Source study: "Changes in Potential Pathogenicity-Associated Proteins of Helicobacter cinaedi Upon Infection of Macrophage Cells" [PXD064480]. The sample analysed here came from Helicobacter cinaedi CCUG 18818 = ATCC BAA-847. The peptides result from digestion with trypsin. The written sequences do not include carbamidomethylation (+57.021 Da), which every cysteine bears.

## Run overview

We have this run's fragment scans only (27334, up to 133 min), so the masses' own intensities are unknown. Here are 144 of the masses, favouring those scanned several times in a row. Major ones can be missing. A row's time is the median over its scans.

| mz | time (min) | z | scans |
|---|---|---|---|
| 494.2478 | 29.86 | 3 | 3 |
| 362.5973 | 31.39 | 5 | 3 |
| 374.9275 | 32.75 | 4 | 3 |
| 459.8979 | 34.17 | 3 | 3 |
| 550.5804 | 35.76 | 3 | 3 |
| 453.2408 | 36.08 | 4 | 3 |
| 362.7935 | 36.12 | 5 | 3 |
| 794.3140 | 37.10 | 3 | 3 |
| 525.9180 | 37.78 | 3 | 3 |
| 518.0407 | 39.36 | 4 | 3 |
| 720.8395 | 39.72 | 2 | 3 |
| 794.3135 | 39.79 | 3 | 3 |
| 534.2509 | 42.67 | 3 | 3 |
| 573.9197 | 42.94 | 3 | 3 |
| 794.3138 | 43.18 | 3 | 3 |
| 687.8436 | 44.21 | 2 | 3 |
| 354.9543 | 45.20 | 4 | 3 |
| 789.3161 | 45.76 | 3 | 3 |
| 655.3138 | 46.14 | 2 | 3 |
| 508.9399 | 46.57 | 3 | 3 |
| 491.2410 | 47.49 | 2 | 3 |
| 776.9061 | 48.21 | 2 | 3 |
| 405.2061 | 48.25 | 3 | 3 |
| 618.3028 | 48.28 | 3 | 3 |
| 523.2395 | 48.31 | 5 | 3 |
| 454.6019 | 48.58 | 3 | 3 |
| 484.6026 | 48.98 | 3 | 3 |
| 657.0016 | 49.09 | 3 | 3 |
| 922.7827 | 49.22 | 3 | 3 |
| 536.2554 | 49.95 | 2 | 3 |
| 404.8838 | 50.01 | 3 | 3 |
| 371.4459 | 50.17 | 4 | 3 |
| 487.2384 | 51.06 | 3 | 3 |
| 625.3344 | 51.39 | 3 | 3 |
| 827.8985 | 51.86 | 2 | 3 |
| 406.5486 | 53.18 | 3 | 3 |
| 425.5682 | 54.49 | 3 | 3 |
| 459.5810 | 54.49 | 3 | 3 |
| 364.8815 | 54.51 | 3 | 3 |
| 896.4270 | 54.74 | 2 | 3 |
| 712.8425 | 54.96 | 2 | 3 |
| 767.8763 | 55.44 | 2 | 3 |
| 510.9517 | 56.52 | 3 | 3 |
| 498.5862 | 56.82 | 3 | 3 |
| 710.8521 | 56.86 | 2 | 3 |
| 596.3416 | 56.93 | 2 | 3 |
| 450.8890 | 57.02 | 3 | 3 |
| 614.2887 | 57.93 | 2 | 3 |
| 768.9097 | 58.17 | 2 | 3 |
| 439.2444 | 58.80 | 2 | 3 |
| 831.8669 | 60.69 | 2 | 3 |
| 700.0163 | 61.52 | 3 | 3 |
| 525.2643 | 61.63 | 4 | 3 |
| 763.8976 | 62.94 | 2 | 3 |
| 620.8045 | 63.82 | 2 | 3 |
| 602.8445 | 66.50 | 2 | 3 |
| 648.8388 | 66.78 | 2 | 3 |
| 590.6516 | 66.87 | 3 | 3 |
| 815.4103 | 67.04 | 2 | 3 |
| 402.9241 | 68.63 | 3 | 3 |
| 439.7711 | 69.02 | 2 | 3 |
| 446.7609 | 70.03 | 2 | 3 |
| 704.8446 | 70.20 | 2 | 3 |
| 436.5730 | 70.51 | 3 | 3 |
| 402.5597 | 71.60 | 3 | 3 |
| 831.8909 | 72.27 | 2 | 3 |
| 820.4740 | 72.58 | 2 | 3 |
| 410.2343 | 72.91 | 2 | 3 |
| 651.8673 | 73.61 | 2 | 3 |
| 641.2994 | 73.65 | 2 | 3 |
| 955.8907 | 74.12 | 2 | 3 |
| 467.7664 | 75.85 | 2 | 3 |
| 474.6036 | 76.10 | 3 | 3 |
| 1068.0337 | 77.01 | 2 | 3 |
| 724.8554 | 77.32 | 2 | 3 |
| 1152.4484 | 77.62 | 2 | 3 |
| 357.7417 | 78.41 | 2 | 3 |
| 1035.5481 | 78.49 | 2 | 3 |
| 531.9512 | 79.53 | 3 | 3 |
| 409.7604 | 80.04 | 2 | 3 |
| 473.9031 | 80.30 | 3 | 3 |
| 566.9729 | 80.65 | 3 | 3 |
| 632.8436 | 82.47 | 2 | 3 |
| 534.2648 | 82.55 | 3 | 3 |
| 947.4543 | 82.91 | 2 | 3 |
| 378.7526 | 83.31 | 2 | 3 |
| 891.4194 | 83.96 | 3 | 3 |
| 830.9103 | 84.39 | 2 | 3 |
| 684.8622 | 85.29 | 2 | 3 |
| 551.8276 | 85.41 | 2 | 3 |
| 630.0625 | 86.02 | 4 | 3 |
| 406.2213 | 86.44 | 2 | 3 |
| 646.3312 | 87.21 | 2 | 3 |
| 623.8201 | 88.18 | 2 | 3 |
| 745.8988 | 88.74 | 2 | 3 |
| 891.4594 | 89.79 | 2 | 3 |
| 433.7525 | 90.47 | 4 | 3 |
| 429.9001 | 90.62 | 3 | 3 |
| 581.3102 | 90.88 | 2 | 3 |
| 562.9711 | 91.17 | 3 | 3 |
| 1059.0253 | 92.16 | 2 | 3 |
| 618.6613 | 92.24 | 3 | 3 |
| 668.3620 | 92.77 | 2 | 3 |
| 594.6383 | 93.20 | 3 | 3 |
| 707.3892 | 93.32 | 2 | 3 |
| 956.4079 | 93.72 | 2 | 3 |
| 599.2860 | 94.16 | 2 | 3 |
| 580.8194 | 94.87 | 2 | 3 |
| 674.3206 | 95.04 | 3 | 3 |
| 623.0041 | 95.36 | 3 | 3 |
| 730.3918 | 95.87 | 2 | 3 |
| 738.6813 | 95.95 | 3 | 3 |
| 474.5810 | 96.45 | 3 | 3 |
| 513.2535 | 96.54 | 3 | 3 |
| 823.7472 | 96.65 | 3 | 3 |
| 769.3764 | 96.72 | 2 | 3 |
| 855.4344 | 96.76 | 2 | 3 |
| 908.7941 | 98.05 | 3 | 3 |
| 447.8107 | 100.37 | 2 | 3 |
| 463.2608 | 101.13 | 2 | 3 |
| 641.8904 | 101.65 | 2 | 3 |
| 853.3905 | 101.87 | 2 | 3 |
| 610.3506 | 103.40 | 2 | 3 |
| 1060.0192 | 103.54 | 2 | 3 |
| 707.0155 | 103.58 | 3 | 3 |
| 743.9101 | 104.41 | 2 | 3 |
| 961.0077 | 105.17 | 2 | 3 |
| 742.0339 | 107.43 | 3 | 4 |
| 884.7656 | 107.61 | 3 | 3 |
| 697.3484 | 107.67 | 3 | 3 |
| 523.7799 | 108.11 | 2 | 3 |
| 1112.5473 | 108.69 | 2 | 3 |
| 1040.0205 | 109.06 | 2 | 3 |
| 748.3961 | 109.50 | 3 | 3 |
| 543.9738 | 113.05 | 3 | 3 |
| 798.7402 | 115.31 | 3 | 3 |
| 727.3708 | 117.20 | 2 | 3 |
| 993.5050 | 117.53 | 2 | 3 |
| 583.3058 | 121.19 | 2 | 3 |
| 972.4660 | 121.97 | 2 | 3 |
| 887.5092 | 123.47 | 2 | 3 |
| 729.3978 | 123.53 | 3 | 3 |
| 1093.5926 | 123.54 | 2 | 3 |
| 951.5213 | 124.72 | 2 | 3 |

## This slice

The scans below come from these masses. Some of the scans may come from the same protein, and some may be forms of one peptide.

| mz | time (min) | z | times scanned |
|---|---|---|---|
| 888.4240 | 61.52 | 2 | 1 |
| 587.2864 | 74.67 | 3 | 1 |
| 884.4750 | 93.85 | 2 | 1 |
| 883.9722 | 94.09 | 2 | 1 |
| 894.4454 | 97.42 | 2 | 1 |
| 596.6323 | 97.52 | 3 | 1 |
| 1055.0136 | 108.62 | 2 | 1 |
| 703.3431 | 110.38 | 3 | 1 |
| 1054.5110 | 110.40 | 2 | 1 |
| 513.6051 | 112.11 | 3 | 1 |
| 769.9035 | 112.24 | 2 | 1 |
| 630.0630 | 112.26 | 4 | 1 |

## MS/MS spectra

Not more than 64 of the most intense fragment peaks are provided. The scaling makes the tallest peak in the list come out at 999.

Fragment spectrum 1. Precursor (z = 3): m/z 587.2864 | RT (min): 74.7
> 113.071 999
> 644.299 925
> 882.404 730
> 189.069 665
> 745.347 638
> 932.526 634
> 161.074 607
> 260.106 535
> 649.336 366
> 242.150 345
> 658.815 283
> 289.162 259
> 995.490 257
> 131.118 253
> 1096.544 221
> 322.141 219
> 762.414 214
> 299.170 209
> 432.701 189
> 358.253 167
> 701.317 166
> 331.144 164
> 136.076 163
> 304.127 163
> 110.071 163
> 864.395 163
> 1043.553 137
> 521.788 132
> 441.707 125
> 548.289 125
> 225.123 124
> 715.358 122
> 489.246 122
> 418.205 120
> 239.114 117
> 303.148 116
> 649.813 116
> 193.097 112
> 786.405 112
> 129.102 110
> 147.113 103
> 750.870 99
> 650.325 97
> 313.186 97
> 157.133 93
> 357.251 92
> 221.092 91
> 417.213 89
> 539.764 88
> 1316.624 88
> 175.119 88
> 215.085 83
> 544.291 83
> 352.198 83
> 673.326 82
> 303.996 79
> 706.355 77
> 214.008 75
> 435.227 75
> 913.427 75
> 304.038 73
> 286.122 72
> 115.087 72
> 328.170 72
Proposed sequence: GMAALGYTLHTPEENR
Estimated probability: 0.99
From: ATP-dependent zinc metalloprotease FtsH (ftsH_2, A0AAI8ML69)
Explained peaks:
m/z 110.071: imm H
m/z 136.076: imm Y
m/z 161.074: a2
m/z 175.119: y1
m/z 189.069: b2
m/z 193.097: internal GY-CO
m/z 221.092: internal GY
m/z 239.114: internal HT
m/z 260.106: b3
m/z 289.162: y2
m/z 303.148: a4
m/z 304.127: internal GYT-H2O
m/z 313.186: internal AALG
m/z 322.141: internal GYT
m/z 331.144: b4
m/z 352.198: internal TLH
m/z 418.205: y3
m/z 432.701: y7-H2O^2
m/z 435.227: internal LGYT
m/z 441.707: y7^2
m/z 489.246: y8-H2O^2
m/z 539.764: y9-H2O^2
m/z 644.299: y5
m/z 649.813: y11-H2O^2
m/z 658.815: y11^2
m/z 706.355: y12-H2O^2
m/z 715.358: y12^2
m/z 745.347: y6
m/z 750.870: y13^2
m/z 864.395: y7-H2O
m/z 882.404: y7
m/z 995.490: y8
m/z 1096.544: y9
m/z 1316.624: y11
Probable second peptide in the scan: LQGLITCIQK (2+, m/z 587.34): y1 147.113, b2 242.150, b3 299.170, y4 548.289, y5 649.336, y6 762.414, y8 932.526

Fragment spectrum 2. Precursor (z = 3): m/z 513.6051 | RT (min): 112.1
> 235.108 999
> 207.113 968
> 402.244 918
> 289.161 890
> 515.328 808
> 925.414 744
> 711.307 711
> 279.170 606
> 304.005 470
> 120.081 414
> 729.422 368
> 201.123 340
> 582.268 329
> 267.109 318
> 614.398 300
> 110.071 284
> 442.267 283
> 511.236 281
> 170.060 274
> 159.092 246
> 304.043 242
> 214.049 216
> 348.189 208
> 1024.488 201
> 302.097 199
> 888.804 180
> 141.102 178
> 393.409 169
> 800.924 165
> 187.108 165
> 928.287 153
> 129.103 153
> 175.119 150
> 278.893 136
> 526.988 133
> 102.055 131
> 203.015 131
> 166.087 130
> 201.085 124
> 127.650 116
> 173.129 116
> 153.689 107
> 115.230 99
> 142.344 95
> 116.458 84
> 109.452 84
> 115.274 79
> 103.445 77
Proposed sequence: HELMAEVDVLLGGR
Estimated probability: 0.99
From: ATP-dependent zinc metalloprotease FtsH (ftsH_2, A0AAI8ML69)
Explained peaks:
m/z 102.055: imm E
m/z 110.071: imm H
m/z 175.119: y1
m/z 201.085: internal AE
m/z 267.109: b2
m/z 289.161: y3
m/z 402.244: y4
m/z 511.236: b4
m/z 515.328: y5
m/z 582.268: b5
m/z 614.398: y6
m/z 711.307: b6
m/z 729.422: y7
m/z 925.414: b8
m/z 1024.488: b9

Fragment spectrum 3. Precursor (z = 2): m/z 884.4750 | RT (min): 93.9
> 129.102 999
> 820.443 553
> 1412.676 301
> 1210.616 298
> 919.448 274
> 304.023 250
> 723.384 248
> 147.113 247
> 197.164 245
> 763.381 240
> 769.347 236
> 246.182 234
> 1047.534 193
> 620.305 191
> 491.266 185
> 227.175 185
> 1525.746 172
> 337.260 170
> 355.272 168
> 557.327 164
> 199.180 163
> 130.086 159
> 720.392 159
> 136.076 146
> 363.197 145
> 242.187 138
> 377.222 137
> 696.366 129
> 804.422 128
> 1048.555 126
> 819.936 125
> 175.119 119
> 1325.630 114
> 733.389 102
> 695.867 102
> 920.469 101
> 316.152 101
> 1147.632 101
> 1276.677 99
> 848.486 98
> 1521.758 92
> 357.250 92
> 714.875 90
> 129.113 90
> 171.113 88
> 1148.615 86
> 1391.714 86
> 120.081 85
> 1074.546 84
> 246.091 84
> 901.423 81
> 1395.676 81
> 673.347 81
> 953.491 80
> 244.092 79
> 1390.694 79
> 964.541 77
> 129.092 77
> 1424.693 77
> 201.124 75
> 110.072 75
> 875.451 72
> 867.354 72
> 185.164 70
Proposed sequence: KLLSDYKDAIENMVK as its M+1 isotope
Estimated probability: 0.99
From: ATP-dependent zinc metalloprotease FtsH (ftsH_2, A0AAI8ML69)
Explained peaks:
m/z 129.102: y1-H2O
m/z 130.086: y1-NH3
m/z 136.076: imm Y
m/z 147.113: y1
m/z 199.180: internal LL-CO
m/z 201.124: internal LS
m/z 227.175: internal LL
m/z 242.187: b2
m/z 244.092: internal EN
m/z 246.091: internal NM
m/z 246.182: y2
m/z 316.152: internal LSD
m/z 337.260: b3-H2O
m/z 355.272: b3
m/z 377.222: y3
m/z 491.266: y4
m/z 557.327: b5
m/z 620.305: y5
m/z 695.867: b12^2
m/z 696.366: b12^2 iso1
m/z 720.392: b6
m/z 733.389: y6
m/z 763.381: y13^2
m/z 804.422: y7
m/z 819.936: y14^2
m/z 820.443: y14^2 iso1
m/z 848.486: b7
m/z 875.451: prec-NH3^2
m/z 919.448: y8
m/z 1047.534: y9
m/z 1147.632: b10
m/z 1210.616: y10
m/z 1276.677: b11
m/z 1325.630: y11
m/z 1390.694: b12
m/z 1412.676: y12
m/z 1521.758: b13
m/z 1525.746: y13

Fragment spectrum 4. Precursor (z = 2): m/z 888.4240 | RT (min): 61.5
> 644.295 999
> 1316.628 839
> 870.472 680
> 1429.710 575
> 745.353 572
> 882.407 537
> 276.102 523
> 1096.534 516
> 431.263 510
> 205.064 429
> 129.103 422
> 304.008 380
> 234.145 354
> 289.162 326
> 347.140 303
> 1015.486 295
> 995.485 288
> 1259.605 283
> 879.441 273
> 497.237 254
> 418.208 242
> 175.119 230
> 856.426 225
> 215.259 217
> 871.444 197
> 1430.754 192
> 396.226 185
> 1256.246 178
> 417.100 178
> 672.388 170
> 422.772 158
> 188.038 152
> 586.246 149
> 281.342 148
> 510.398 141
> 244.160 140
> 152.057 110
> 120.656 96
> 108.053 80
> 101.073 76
Compared with scan 1, this peptide measures about 16.00 Da heavier. Shared peaks include that scan's y2, y3, y5, y6, y7, y8, y9 and y11. Shifted by that mass: that scan's b2 to 205.064, b3 to 276.102, b4 to 347.140.
Proposed sequence: GM(ox)AALGYTLHTPEENR
Estimated probability: 0.99
From: ATP-dependent zinc metalloprotease FtsH (ftsH_2, A0AAI8ML69)
Explained peaks:
m/z 175.119: y1
m/z 205.064: b2
m/z 276.102: b3
m/z 289.162: y2
m/z 347.140: b4
m/z 396.226: b5-CH4SO
m/z 418.208: y3
m/z 644.295: y5
m/z 745.353: y6
m/z 856.426: prec-CH4SO^2
m/z 882.407: y7
m/z 995.485: y8
m/z 1096.534: y9
m/z 1259.605: y10
m/z 1316.628: y11
m/z 1429.710: y12

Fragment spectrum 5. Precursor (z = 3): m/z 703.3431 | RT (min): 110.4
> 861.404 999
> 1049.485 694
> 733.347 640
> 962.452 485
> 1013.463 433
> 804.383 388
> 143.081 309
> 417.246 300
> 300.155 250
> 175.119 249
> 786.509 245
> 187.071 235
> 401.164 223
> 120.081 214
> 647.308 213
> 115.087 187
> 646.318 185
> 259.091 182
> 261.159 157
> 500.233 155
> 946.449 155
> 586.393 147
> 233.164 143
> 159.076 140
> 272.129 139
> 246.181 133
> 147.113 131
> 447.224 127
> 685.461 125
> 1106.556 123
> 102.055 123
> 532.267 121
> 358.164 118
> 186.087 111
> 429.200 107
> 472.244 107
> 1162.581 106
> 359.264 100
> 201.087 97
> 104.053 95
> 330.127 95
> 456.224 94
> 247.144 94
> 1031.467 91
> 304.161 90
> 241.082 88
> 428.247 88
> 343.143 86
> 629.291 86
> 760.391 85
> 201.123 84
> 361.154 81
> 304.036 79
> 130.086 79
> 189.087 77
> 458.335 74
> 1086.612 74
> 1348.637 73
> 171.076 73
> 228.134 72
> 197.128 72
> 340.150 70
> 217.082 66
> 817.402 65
Proposed sequence: AAEEVFLGEISTGASNDLER
Estimated probability: 0.99
From: ATP-dependent zinc metalloprotease FtsH (ftsH_2, A0AAI8ML69)
Explained peaks:
m/z 102.055: imm E
m/z 115.087: a2
m/z 120.081: imm F
m/z 143.081: b2
m/z 159.076: internal TG
m/z 171.076: internal ST-H2O
m/z 175.119: y1
m/z 187.071: internal GE
m/z 189.087: internal ST
m/z 201.087: internal AE
m/z 201.123: internal IS
m/z 233.164: internal FL-CO
m/z 241.082: internal EE-H2O
m/z 247.144: internal VF
m/z 259.091: internal EE
m/z 261.159: internal FL
m/z 272.129: b3
m/z 300.155: internal LGE
m/z 304.161: y2
m/z 330.127: internal AEE
m/z 401.164: b4
m/z 417.246: y3
m/z 429.200: internal AEEV
m/z 447.224: internal FLGE
m/z 500.233: b5
m/z 532.267: y4
m/z 629.291: b6-H2O
m/z 646.318: y5
m/z 647.308: b6
m/z 733.347: y6
m/z 760.391: b7
m/z 804.383: y7
m/z 817.402: b8
m/z 861.404: y8
m/z 946.449: b9
m/z 962.452: y9
m/z 1031.467: y10-H2O
m/z 1049.485: y10
m/z 1162.581: y11
m/z 1348.637: y13

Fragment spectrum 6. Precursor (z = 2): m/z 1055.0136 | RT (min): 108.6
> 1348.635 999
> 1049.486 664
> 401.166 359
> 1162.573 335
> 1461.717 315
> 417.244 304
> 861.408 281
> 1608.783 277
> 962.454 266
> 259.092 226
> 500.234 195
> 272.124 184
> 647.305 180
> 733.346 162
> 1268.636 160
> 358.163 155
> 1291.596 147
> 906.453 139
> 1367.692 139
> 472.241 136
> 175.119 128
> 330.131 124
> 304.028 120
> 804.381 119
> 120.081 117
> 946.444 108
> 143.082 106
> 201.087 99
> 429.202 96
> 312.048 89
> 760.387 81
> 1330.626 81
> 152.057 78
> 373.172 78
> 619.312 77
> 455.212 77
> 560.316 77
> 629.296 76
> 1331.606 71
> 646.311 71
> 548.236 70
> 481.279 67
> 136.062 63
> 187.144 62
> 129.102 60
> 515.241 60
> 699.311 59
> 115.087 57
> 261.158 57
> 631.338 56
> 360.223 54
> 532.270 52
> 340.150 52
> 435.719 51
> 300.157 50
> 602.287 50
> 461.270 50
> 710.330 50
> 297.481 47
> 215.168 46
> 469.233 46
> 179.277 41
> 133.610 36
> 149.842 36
Proposed sequence: AAEEVFLGEISTGASNDLER as its M+1 isotope
Estimated probability: 0.99
From: ATP-dependent zinc metalloprotease FtsH (ftsH_2, A0AAI8ML69)
Explained peaks:
m/z 115.087: a2
m/z 120.081: imm F
m/z 143.082: b2
m/z 175.119: y1
m/z 201.087: internal AE
m/z 259.092: internal EE
m/z 261.158: internal FL
m/z 272.124: b3
m/z 300.157: internal LGE
m/z 330.131: internal AEE
m/z 340.150: internal EEV-H2O
m/z 358.163: internal EEV
m/z 373.172: a4
m/z 401.166: b4
m/z 417.244: y3
m/z 472.241: a5
m/z 500.234: b5
m/z 515.241: y4-NH3
m/z 532.270: y4
m/z 619.312: a6
m/z 629.296: b6-H2O
m/z 646.311: y5
m/z 647.305: b6
m/z 733.346: y6
m/z 760.387: b7
m/z 804.381: y7
m/z 861.408: y8
m/z 946.444: b9
m/z 962.454: y9
m/z 1049.486: y10
m/z 1162.573: y11
m/z 1330.626: y13-H2O
m/z 1331.606: y13-NH3
m/z 1348.635: y13
m/z 1461.717: y14
m/z 1608.783: y15

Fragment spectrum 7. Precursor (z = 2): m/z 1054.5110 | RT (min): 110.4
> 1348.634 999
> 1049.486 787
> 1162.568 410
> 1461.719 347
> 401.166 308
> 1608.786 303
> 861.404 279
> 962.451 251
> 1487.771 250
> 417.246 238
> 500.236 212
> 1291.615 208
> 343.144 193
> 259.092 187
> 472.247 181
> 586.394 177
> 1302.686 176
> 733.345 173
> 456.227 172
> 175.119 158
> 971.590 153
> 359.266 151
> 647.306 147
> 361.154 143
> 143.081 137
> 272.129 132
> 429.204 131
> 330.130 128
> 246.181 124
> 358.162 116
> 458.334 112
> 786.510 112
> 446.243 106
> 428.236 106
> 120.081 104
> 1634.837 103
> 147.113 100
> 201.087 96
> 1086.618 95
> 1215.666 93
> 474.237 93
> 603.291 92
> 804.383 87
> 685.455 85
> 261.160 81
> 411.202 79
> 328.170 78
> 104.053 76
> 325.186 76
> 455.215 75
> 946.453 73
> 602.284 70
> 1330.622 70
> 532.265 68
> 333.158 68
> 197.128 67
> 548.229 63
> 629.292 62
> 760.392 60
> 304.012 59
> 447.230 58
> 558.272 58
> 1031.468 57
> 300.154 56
The same neutral mass as scan 5, at another charge and at about the same time. The peaks in common include that scan's y4, y6, y7, y8, y9, y10, y11 and y13.
Proposed sequence: AAEEVFLGEISTGASNDLER
Estimated probability: 0.99
From: ATP-dependent zinc metalloprotease FtsH (ftsH_2, A0AAI8ML69)
Explained peaks:
m/z 120.081: imm F
m/z 143.081: b2
m/z 175.119: y1
m/z 201.087: internal AE
m/z 259.092: internal EE
m/z 261.160: internal FL
m/z 300.154: internal LGE
m/z 330.130: internal AEE
m/z 358.162: internal EEV
m/z 401.166: b4
m/z 417.246: y3
m/z 500.236: b5
m/z 532.265: y4
m/z 629.292: b6-H2O
m/z 647.306: b6
m/z 733.345: y6
m/z 760.392: b7
m/z 804.383: y7
m/z 861.404: y8
m/z 946.453: b9
m/z 962.451: y9
m/z 1031.468: y10-H2O
m/z 1049.486: y10
m/z 1162.568: y11
m/z 1291.615: y12
m/z 1330.622: y13-H2O
m/z 1348.634: y13
m/z 1461.719: y14
m/z 1608.786: y15
Probable second peptide in the scan: AGMTLFGQSEDGQTVQVIVK (2+, m/z 1054.54): y1 147.113, y2 246.181, y3 359.266, b4 361.154, y4 458.334, b5 474.237, y5 586.394, y7 786.510, y9 971.590, y10 1086.618, y12 1302.686, y14 1487.771, y15 1634.837

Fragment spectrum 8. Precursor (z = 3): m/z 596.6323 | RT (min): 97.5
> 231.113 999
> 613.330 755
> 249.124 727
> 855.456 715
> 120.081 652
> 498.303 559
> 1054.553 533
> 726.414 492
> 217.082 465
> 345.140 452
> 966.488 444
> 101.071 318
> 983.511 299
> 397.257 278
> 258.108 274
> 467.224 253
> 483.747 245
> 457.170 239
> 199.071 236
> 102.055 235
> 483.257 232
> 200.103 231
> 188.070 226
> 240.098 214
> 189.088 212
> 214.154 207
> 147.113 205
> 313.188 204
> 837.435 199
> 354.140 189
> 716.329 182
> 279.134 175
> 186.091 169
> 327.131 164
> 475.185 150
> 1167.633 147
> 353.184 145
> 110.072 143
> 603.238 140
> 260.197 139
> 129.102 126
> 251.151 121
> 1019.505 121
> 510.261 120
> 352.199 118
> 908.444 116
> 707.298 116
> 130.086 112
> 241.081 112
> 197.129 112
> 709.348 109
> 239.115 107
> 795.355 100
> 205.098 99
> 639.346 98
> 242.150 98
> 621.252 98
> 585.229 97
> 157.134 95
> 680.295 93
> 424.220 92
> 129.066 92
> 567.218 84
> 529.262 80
Proposed sequence: EFSEQLAQEIDTHIK
Estimated probability: 0.98
From: ATP-dependent zinc metalloprotease FtsH (ftsH_2, A0AAI8ML69)
Explained peaks:
m/z 101.071: imm Q
m/z 102.055: a1
m/z 110.072: imm H
m/z 120.081: imm F
m/z 129.102: y1-H2O
m/z 130.086: y1-NH3
m/z 147.113: y1
m/z 189.088: internal SE-CO
m/z 199.071: internal SE-H2O
m/z 200.103: internal AQ
m/z 214.154: internal QL-CO
m/z 217.082: internal SE
m/z 239.115: internal TH
m/z 240.098: internal EQ-H2O
m/z 242.150: internal QL
m/z 249.124: a2
m/z 251.151: internal HI
m/z 258.108: internal EQ
m/z 260.197: y2
m/z 313.188: internal QLA
m/z 327.131: internal SEQ-H2O
m/z 345.140: internal SEQ
m/z 352.199: internal THI
m/z 354.140: internal DTH
m/z 397.257: y3
m/z 467.224: internal IDTH
m/z 475.185: b4-H2O
m/z 483.257: y8-H2O^2
m/z 483.747: y8-NH3^2
m/z 498.303: y4
m/z 603.238: b5-H2O
m/z 613.330: y5
m/z 621.252: b5
m/z 639.346: y11-H2O^2
m/z 716.329: b6-H2O
m/z 726.414: y6
m/z 855.456: y7
m/z 966.488: y8-NH3
m/z 983.511: y8
m/z 1054.553: y9
m/z 1167.633: y10

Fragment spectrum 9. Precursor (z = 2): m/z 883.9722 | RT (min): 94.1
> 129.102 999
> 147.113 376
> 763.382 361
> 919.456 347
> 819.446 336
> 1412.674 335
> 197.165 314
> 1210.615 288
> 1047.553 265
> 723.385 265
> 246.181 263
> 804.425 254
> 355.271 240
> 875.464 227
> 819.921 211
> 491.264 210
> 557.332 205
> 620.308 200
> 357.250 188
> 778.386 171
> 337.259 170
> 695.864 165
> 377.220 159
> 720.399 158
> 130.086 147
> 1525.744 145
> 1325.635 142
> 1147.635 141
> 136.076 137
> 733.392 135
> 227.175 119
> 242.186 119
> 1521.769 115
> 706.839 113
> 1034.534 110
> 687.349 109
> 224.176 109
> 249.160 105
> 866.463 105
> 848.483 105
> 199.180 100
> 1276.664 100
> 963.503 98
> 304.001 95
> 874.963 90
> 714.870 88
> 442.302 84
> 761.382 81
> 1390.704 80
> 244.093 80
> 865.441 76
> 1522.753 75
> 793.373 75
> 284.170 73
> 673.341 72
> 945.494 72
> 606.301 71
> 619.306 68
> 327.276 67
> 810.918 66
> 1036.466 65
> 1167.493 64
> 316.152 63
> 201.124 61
Proposed sequence: KLLSDYKDAIENMVK
Estimated probability: 0.99
From: ATP-dependent zinc metalloprotease FtsH (ftsH_2, A0AAI8ML69)
Explained peaks:
m/z 129.102: y1-H2O
m/z 130.086: y1-NH3
m/z 136.076: imm Y
m/z 147.113: y1
m/z 199.180: internal LL-CO
m/z 201.124: internal LS
m/z 224.176: b2-H2O
m/z 227.175: internal LL
m/z 242.186: b2
m/z 244.093: internal EN
m/z 246.181: y2
m/z 316.152: internal LSD
m/z 327.276: a3
m/z 337.259: b3-H2O
m/z 355.271: b3
m/z 377.220: y3
m/z 442.302: b4
m/z 491.264: y4
m/z 557.332: b5
m/z 620.308: y5
m/z 687.349: b12-NH3^2
m/z 695.864: b12^2
m/z 706.839: y12^2
m/z 720.399: b6
m/z 733.392: y6
m/z 761.382: b13^2
m/z 763.382: y13^2
m/z 804.425: y7
m/z 810.918: b14^2
m/z 819.921: y14^2
m/z 848.483: b7
m/z 874.963: prec-H2O^2
m/z 875.464: prec-NH3^2
m/z 919.456: y8
m/z 945.494: b8-H2O
m/z 963.503: b8
m/z 1034.534: b9
m/z 1047.553: y9
m/z 1147.635: b10
m/z 1210.615: y10
m/z 1276.664: b11
m/z 1325.635: y11
m/z 1390.704: b12
m/z 1412.674: y12
m/z 1521.769: b13
m/z 1525.744: y13

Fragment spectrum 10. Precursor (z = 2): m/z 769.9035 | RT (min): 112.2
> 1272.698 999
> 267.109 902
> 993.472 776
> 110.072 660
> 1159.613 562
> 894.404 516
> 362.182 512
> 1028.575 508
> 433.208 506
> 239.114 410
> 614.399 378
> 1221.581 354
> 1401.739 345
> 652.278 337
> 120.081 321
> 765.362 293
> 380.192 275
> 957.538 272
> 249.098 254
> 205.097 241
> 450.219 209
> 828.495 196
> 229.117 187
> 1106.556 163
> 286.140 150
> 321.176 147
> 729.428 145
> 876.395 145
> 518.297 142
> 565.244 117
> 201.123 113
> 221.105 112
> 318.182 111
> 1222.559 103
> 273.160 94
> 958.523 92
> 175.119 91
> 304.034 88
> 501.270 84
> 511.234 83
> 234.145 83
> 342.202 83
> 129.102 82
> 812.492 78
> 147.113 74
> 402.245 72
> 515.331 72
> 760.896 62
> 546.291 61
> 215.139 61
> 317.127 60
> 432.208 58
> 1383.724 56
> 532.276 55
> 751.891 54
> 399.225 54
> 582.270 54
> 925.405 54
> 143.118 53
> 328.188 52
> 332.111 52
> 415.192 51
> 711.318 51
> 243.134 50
The same neutral mass as scan 2, at another charge and at about the same time. Recurring here: that scan's b5, b6, b8, y1, y4, y5, y6 and y7.
Proposed sequence: HELMAEVDVLLGGR
Estimated probability: 0.99
From: ATP-dependent zinc metalloprotease FtsH (ftsH_2, A0AAI8ML69)
Explained peaks:
m/z 110.072: imm H
m/z 175.119: y1
m/z 201.123: internal EV-CO
m/z 215.139: internal EL-CO
m/z 229.117: internal EV
m/z 239.114: a2
m/z 243.134: internal EL
m/z 249.098: b2-H2O
m/z 267.109: b2
m/z 328.188: internal DVL
m/z 362.182: b3-H2O
m/z 380.192: b3
m/z 402.245: y4
m/z 511.234: b4
m/z 515.331: y5
m/z 582.270: b5
m/z 614.399: y6
m/z 711.318: b6
m/z 729.428: y7
m/z 760.896: prec-H2O^2
m/z 828.495: y8
m/z 925.405: b8
m/z 957.538: y9
m/z 1028.575: y10
m/z 1159.613: y11
m/z 1272.698: y12
m/z 1383.724: y13-H2O
m/z 1401.739: y13
Probable second peptide in the scan: FGIDIVELSDESSK (2+, m/z 769.88): y1 147.113, b2 205.097, y2 234.145, b3 318.182, y3 321.176, b4 433.208, y4 450.219, b5 546.291, y5 565.244, y6 652.278, y7 765.362, y8 894.404, y9 993.472, y10 1106.556, y11 1221.581

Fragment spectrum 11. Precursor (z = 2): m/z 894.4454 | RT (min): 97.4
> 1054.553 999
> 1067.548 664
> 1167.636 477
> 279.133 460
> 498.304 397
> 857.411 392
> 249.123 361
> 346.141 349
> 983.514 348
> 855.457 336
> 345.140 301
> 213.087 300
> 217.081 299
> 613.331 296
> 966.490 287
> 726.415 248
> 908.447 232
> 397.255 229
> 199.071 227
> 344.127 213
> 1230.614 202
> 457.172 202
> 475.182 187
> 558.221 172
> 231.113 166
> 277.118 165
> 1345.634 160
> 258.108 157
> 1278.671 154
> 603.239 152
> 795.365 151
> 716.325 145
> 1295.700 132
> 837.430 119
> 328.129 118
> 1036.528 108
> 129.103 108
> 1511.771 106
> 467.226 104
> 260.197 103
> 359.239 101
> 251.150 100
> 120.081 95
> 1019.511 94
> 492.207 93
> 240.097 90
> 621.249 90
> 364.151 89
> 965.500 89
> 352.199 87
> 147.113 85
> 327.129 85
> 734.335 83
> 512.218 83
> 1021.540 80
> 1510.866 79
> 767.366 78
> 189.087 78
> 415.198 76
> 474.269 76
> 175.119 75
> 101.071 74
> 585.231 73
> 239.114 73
The same neutral mass as scan 8, in a different charge state and at about the same time. The peaks in common include scan 8's y3, y4, y5, y6, y7, y8, y9 and y10.
Proposed sequence: EFSEQLAQEIDTHIK
Estimated probability: 0.99
From: ATP-dependent zinc metalloprotease FtsH (ftsH_2, A0AAI8ML69)
Explained peaks:
m/z 101.071: imm Q
m/z 120.081: imm F
m/z 129.103: y1-H2O
m/z 147.113: y1
m/z 189.087: internal SE-CO
m/z 199.071: internal SE-H2O
m/z 217.081: internal SE
m/z 239.114: internal TH
m/z 240.097: internal EQ-H2O
m/z 249.123: a2
m/z 251.150: internal HI
m/z 258.108: internal EQ
m/z 260.197: y2
m/z 277.118: b2
m/z 327.129: internal SEQ-H2O
m/z 345.140: internal SEQ
m/z 346.141: b3-H2O
m/z 352.199: internal THI
m/z 364.151: b3
m/z 397.255: y3
m/z 467.226: internal IDTH
m/z 475.182: b4-H2O
m/z 492.207: internal FSEQ
m/z 498.304: y4
m/z 603.239: b5-H2O
m/z 613.331: y5
m/z 621.249: b5
m/z 716.325: b6-H2O
m/z 726.415: y6
m/z 734.335: b6
m/z 855.457: y7
m/z 965.500: y8-H2O
m/z 966.490: y8-NH3
m/z 983.514: y8
m/z 1054.553: y9
m/z 1167.636: y10
m/z 1278.671: y11-NH3
m/z 1295.700: y11
m/z 1511.771: y13

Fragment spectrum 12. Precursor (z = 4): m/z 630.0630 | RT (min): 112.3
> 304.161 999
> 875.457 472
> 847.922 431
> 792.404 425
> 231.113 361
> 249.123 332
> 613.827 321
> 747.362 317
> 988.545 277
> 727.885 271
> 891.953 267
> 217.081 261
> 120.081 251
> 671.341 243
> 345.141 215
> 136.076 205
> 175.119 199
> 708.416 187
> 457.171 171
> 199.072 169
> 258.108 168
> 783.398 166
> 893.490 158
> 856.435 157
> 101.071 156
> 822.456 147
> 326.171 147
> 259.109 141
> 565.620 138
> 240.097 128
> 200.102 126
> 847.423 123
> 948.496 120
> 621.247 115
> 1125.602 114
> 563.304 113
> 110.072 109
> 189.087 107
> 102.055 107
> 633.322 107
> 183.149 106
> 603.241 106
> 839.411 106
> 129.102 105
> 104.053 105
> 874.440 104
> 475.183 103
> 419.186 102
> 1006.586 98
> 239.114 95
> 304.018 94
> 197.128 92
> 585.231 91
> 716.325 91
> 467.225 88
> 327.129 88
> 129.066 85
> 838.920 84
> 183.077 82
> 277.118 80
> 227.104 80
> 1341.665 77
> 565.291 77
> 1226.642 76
Proposed sequence: EFSEQLAQEIDTHIKNTLDER as its M+1 isotope
Estimated probability: 0.99
From: ATP-dependent zinc metalloprotease FtsH (ftsH_2, A0AAI8ML69)
Explained peaks:
m/z 101.071: imm Q
m/z 102.055: a1
m/z 110.072: imm H
m/z 120.081: imm F
m/z 175.119: y1
m/z 189.087: internal SE-CO
m/z 199.072: internal SE-H2O
m/z 200.102: internal AQ
m/z 217.081: internal SE
m/z 239.114: internal TH
m/z 240.097: internal EQ-H2O
m/z 249.123: a2
m/z 258.108: internal EQ
m/z 259.109: b2-H2O
m/z 277.118: b2
m/z 304.161: y2
m/z 327.129: internal SEQ-H2O
m/z 345.141: internal SEQ
m/z 419.186: y3
m/z 467.225: internal IDTH
m/z 475.183: b4-H2O
m/z 563.304: y9^2
m/z 603.241: b5-H2O
m/z 613.827: y10^2
m/z 621.247: b5
m/z 633.322: y5
m/z 671.341: y11^2
m/z 716.325: b6-H2O
m/z 727.885: y12^2
m/z 747.362: y6
m/z 783.398: y13-H2O^2
m/z 792.404: y13^2
m/z 839.411: prec^3
m/z 847.423: y14-H2O^2
m/z 847.922: y14-NH3^2
m/z 856.435: y14^2
m/z 875.457: y7
m/z 891.953: y15^2
m/z 948.496: y16^2
m/z 988.545: y8
m/z 1125.602: y9
m/z 1226.642: y10
m/z 1341.665: y11

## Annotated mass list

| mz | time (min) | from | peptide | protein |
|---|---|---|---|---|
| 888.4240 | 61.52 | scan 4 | GM(ox)AALGYTLHTPEENR | ATP-dependent zinc metalloprotease FtsH (A0AAI8ML69) |
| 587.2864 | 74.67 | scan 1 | GMAALGYTLHTPEENR | ATP-dependent zinc metalloprotease FtsH (A0AAI8ML69) |
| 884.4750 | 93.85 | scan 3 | KLLSDYKDAIENMVK as its M+1 isotope | ATP-dependent zinc metalloprotease FtsH (A0AAI8ML69) |
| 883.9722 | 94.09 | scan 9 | KLLSDYKDAIENMVK | ATP-dependent zinc metalloprotease FtsH (A0AAI8ML69) |
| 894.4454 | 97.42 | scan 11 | EFSEQLAQEIDTHIK | ATP-dependent zinc metalloprotease FtsH (A0AAI8ML69) |
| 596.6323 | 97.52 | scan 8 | EFSEQLAQEIDTHIK | ATP-dependent zinc metalloprotease FtsH (A0AAI8ML69) |
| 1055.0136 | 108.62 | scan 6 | AAEEVFLGEISTGASNDLER as its M+1 isotope | ATP-dependent zinc metalloprotease FtsH (A0AAI8ML69) |
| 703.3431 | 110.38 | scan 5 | AAEEVFLGEISTGASNDLER | ATP-dependent zinc metalloprotease FtsH (A0AAI8ML69) |
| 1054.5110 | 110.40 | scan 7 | AAEEVFLGEISTGASNDLER | ATP-dependent zinc metalloprotease FtsH (A0AAI8ML69) |
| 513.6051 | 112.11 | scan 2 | HELMAEVDVLLGGR | ATP-dependent zinc metalloprotease FtsH (A0AAI8ML69) |
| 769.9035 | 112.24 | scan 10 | HELMAEVDVLLGGR | ATP-dependent zinc metalloprotease FtsH (A0AAI8ML69) |
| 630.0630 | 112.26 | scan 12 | EFSEQLAQEIDTHIKNTLDER as its M+1 isotope | ATP-dependent zinc metalloprotease FtsH (A0AAI8ML69) |

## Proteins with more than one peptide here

- Scans 1, 2, 3, 4, 5, 6, 7, 8, 9, 10, 11 and 12: 6 peptides of ATP-dependent zinc metalloprotease FtsH (ftsH_2, A0AAI8ML69). These scans cover residues 461-476, 482-515, 554-574 and 580-594 of its 631 residues.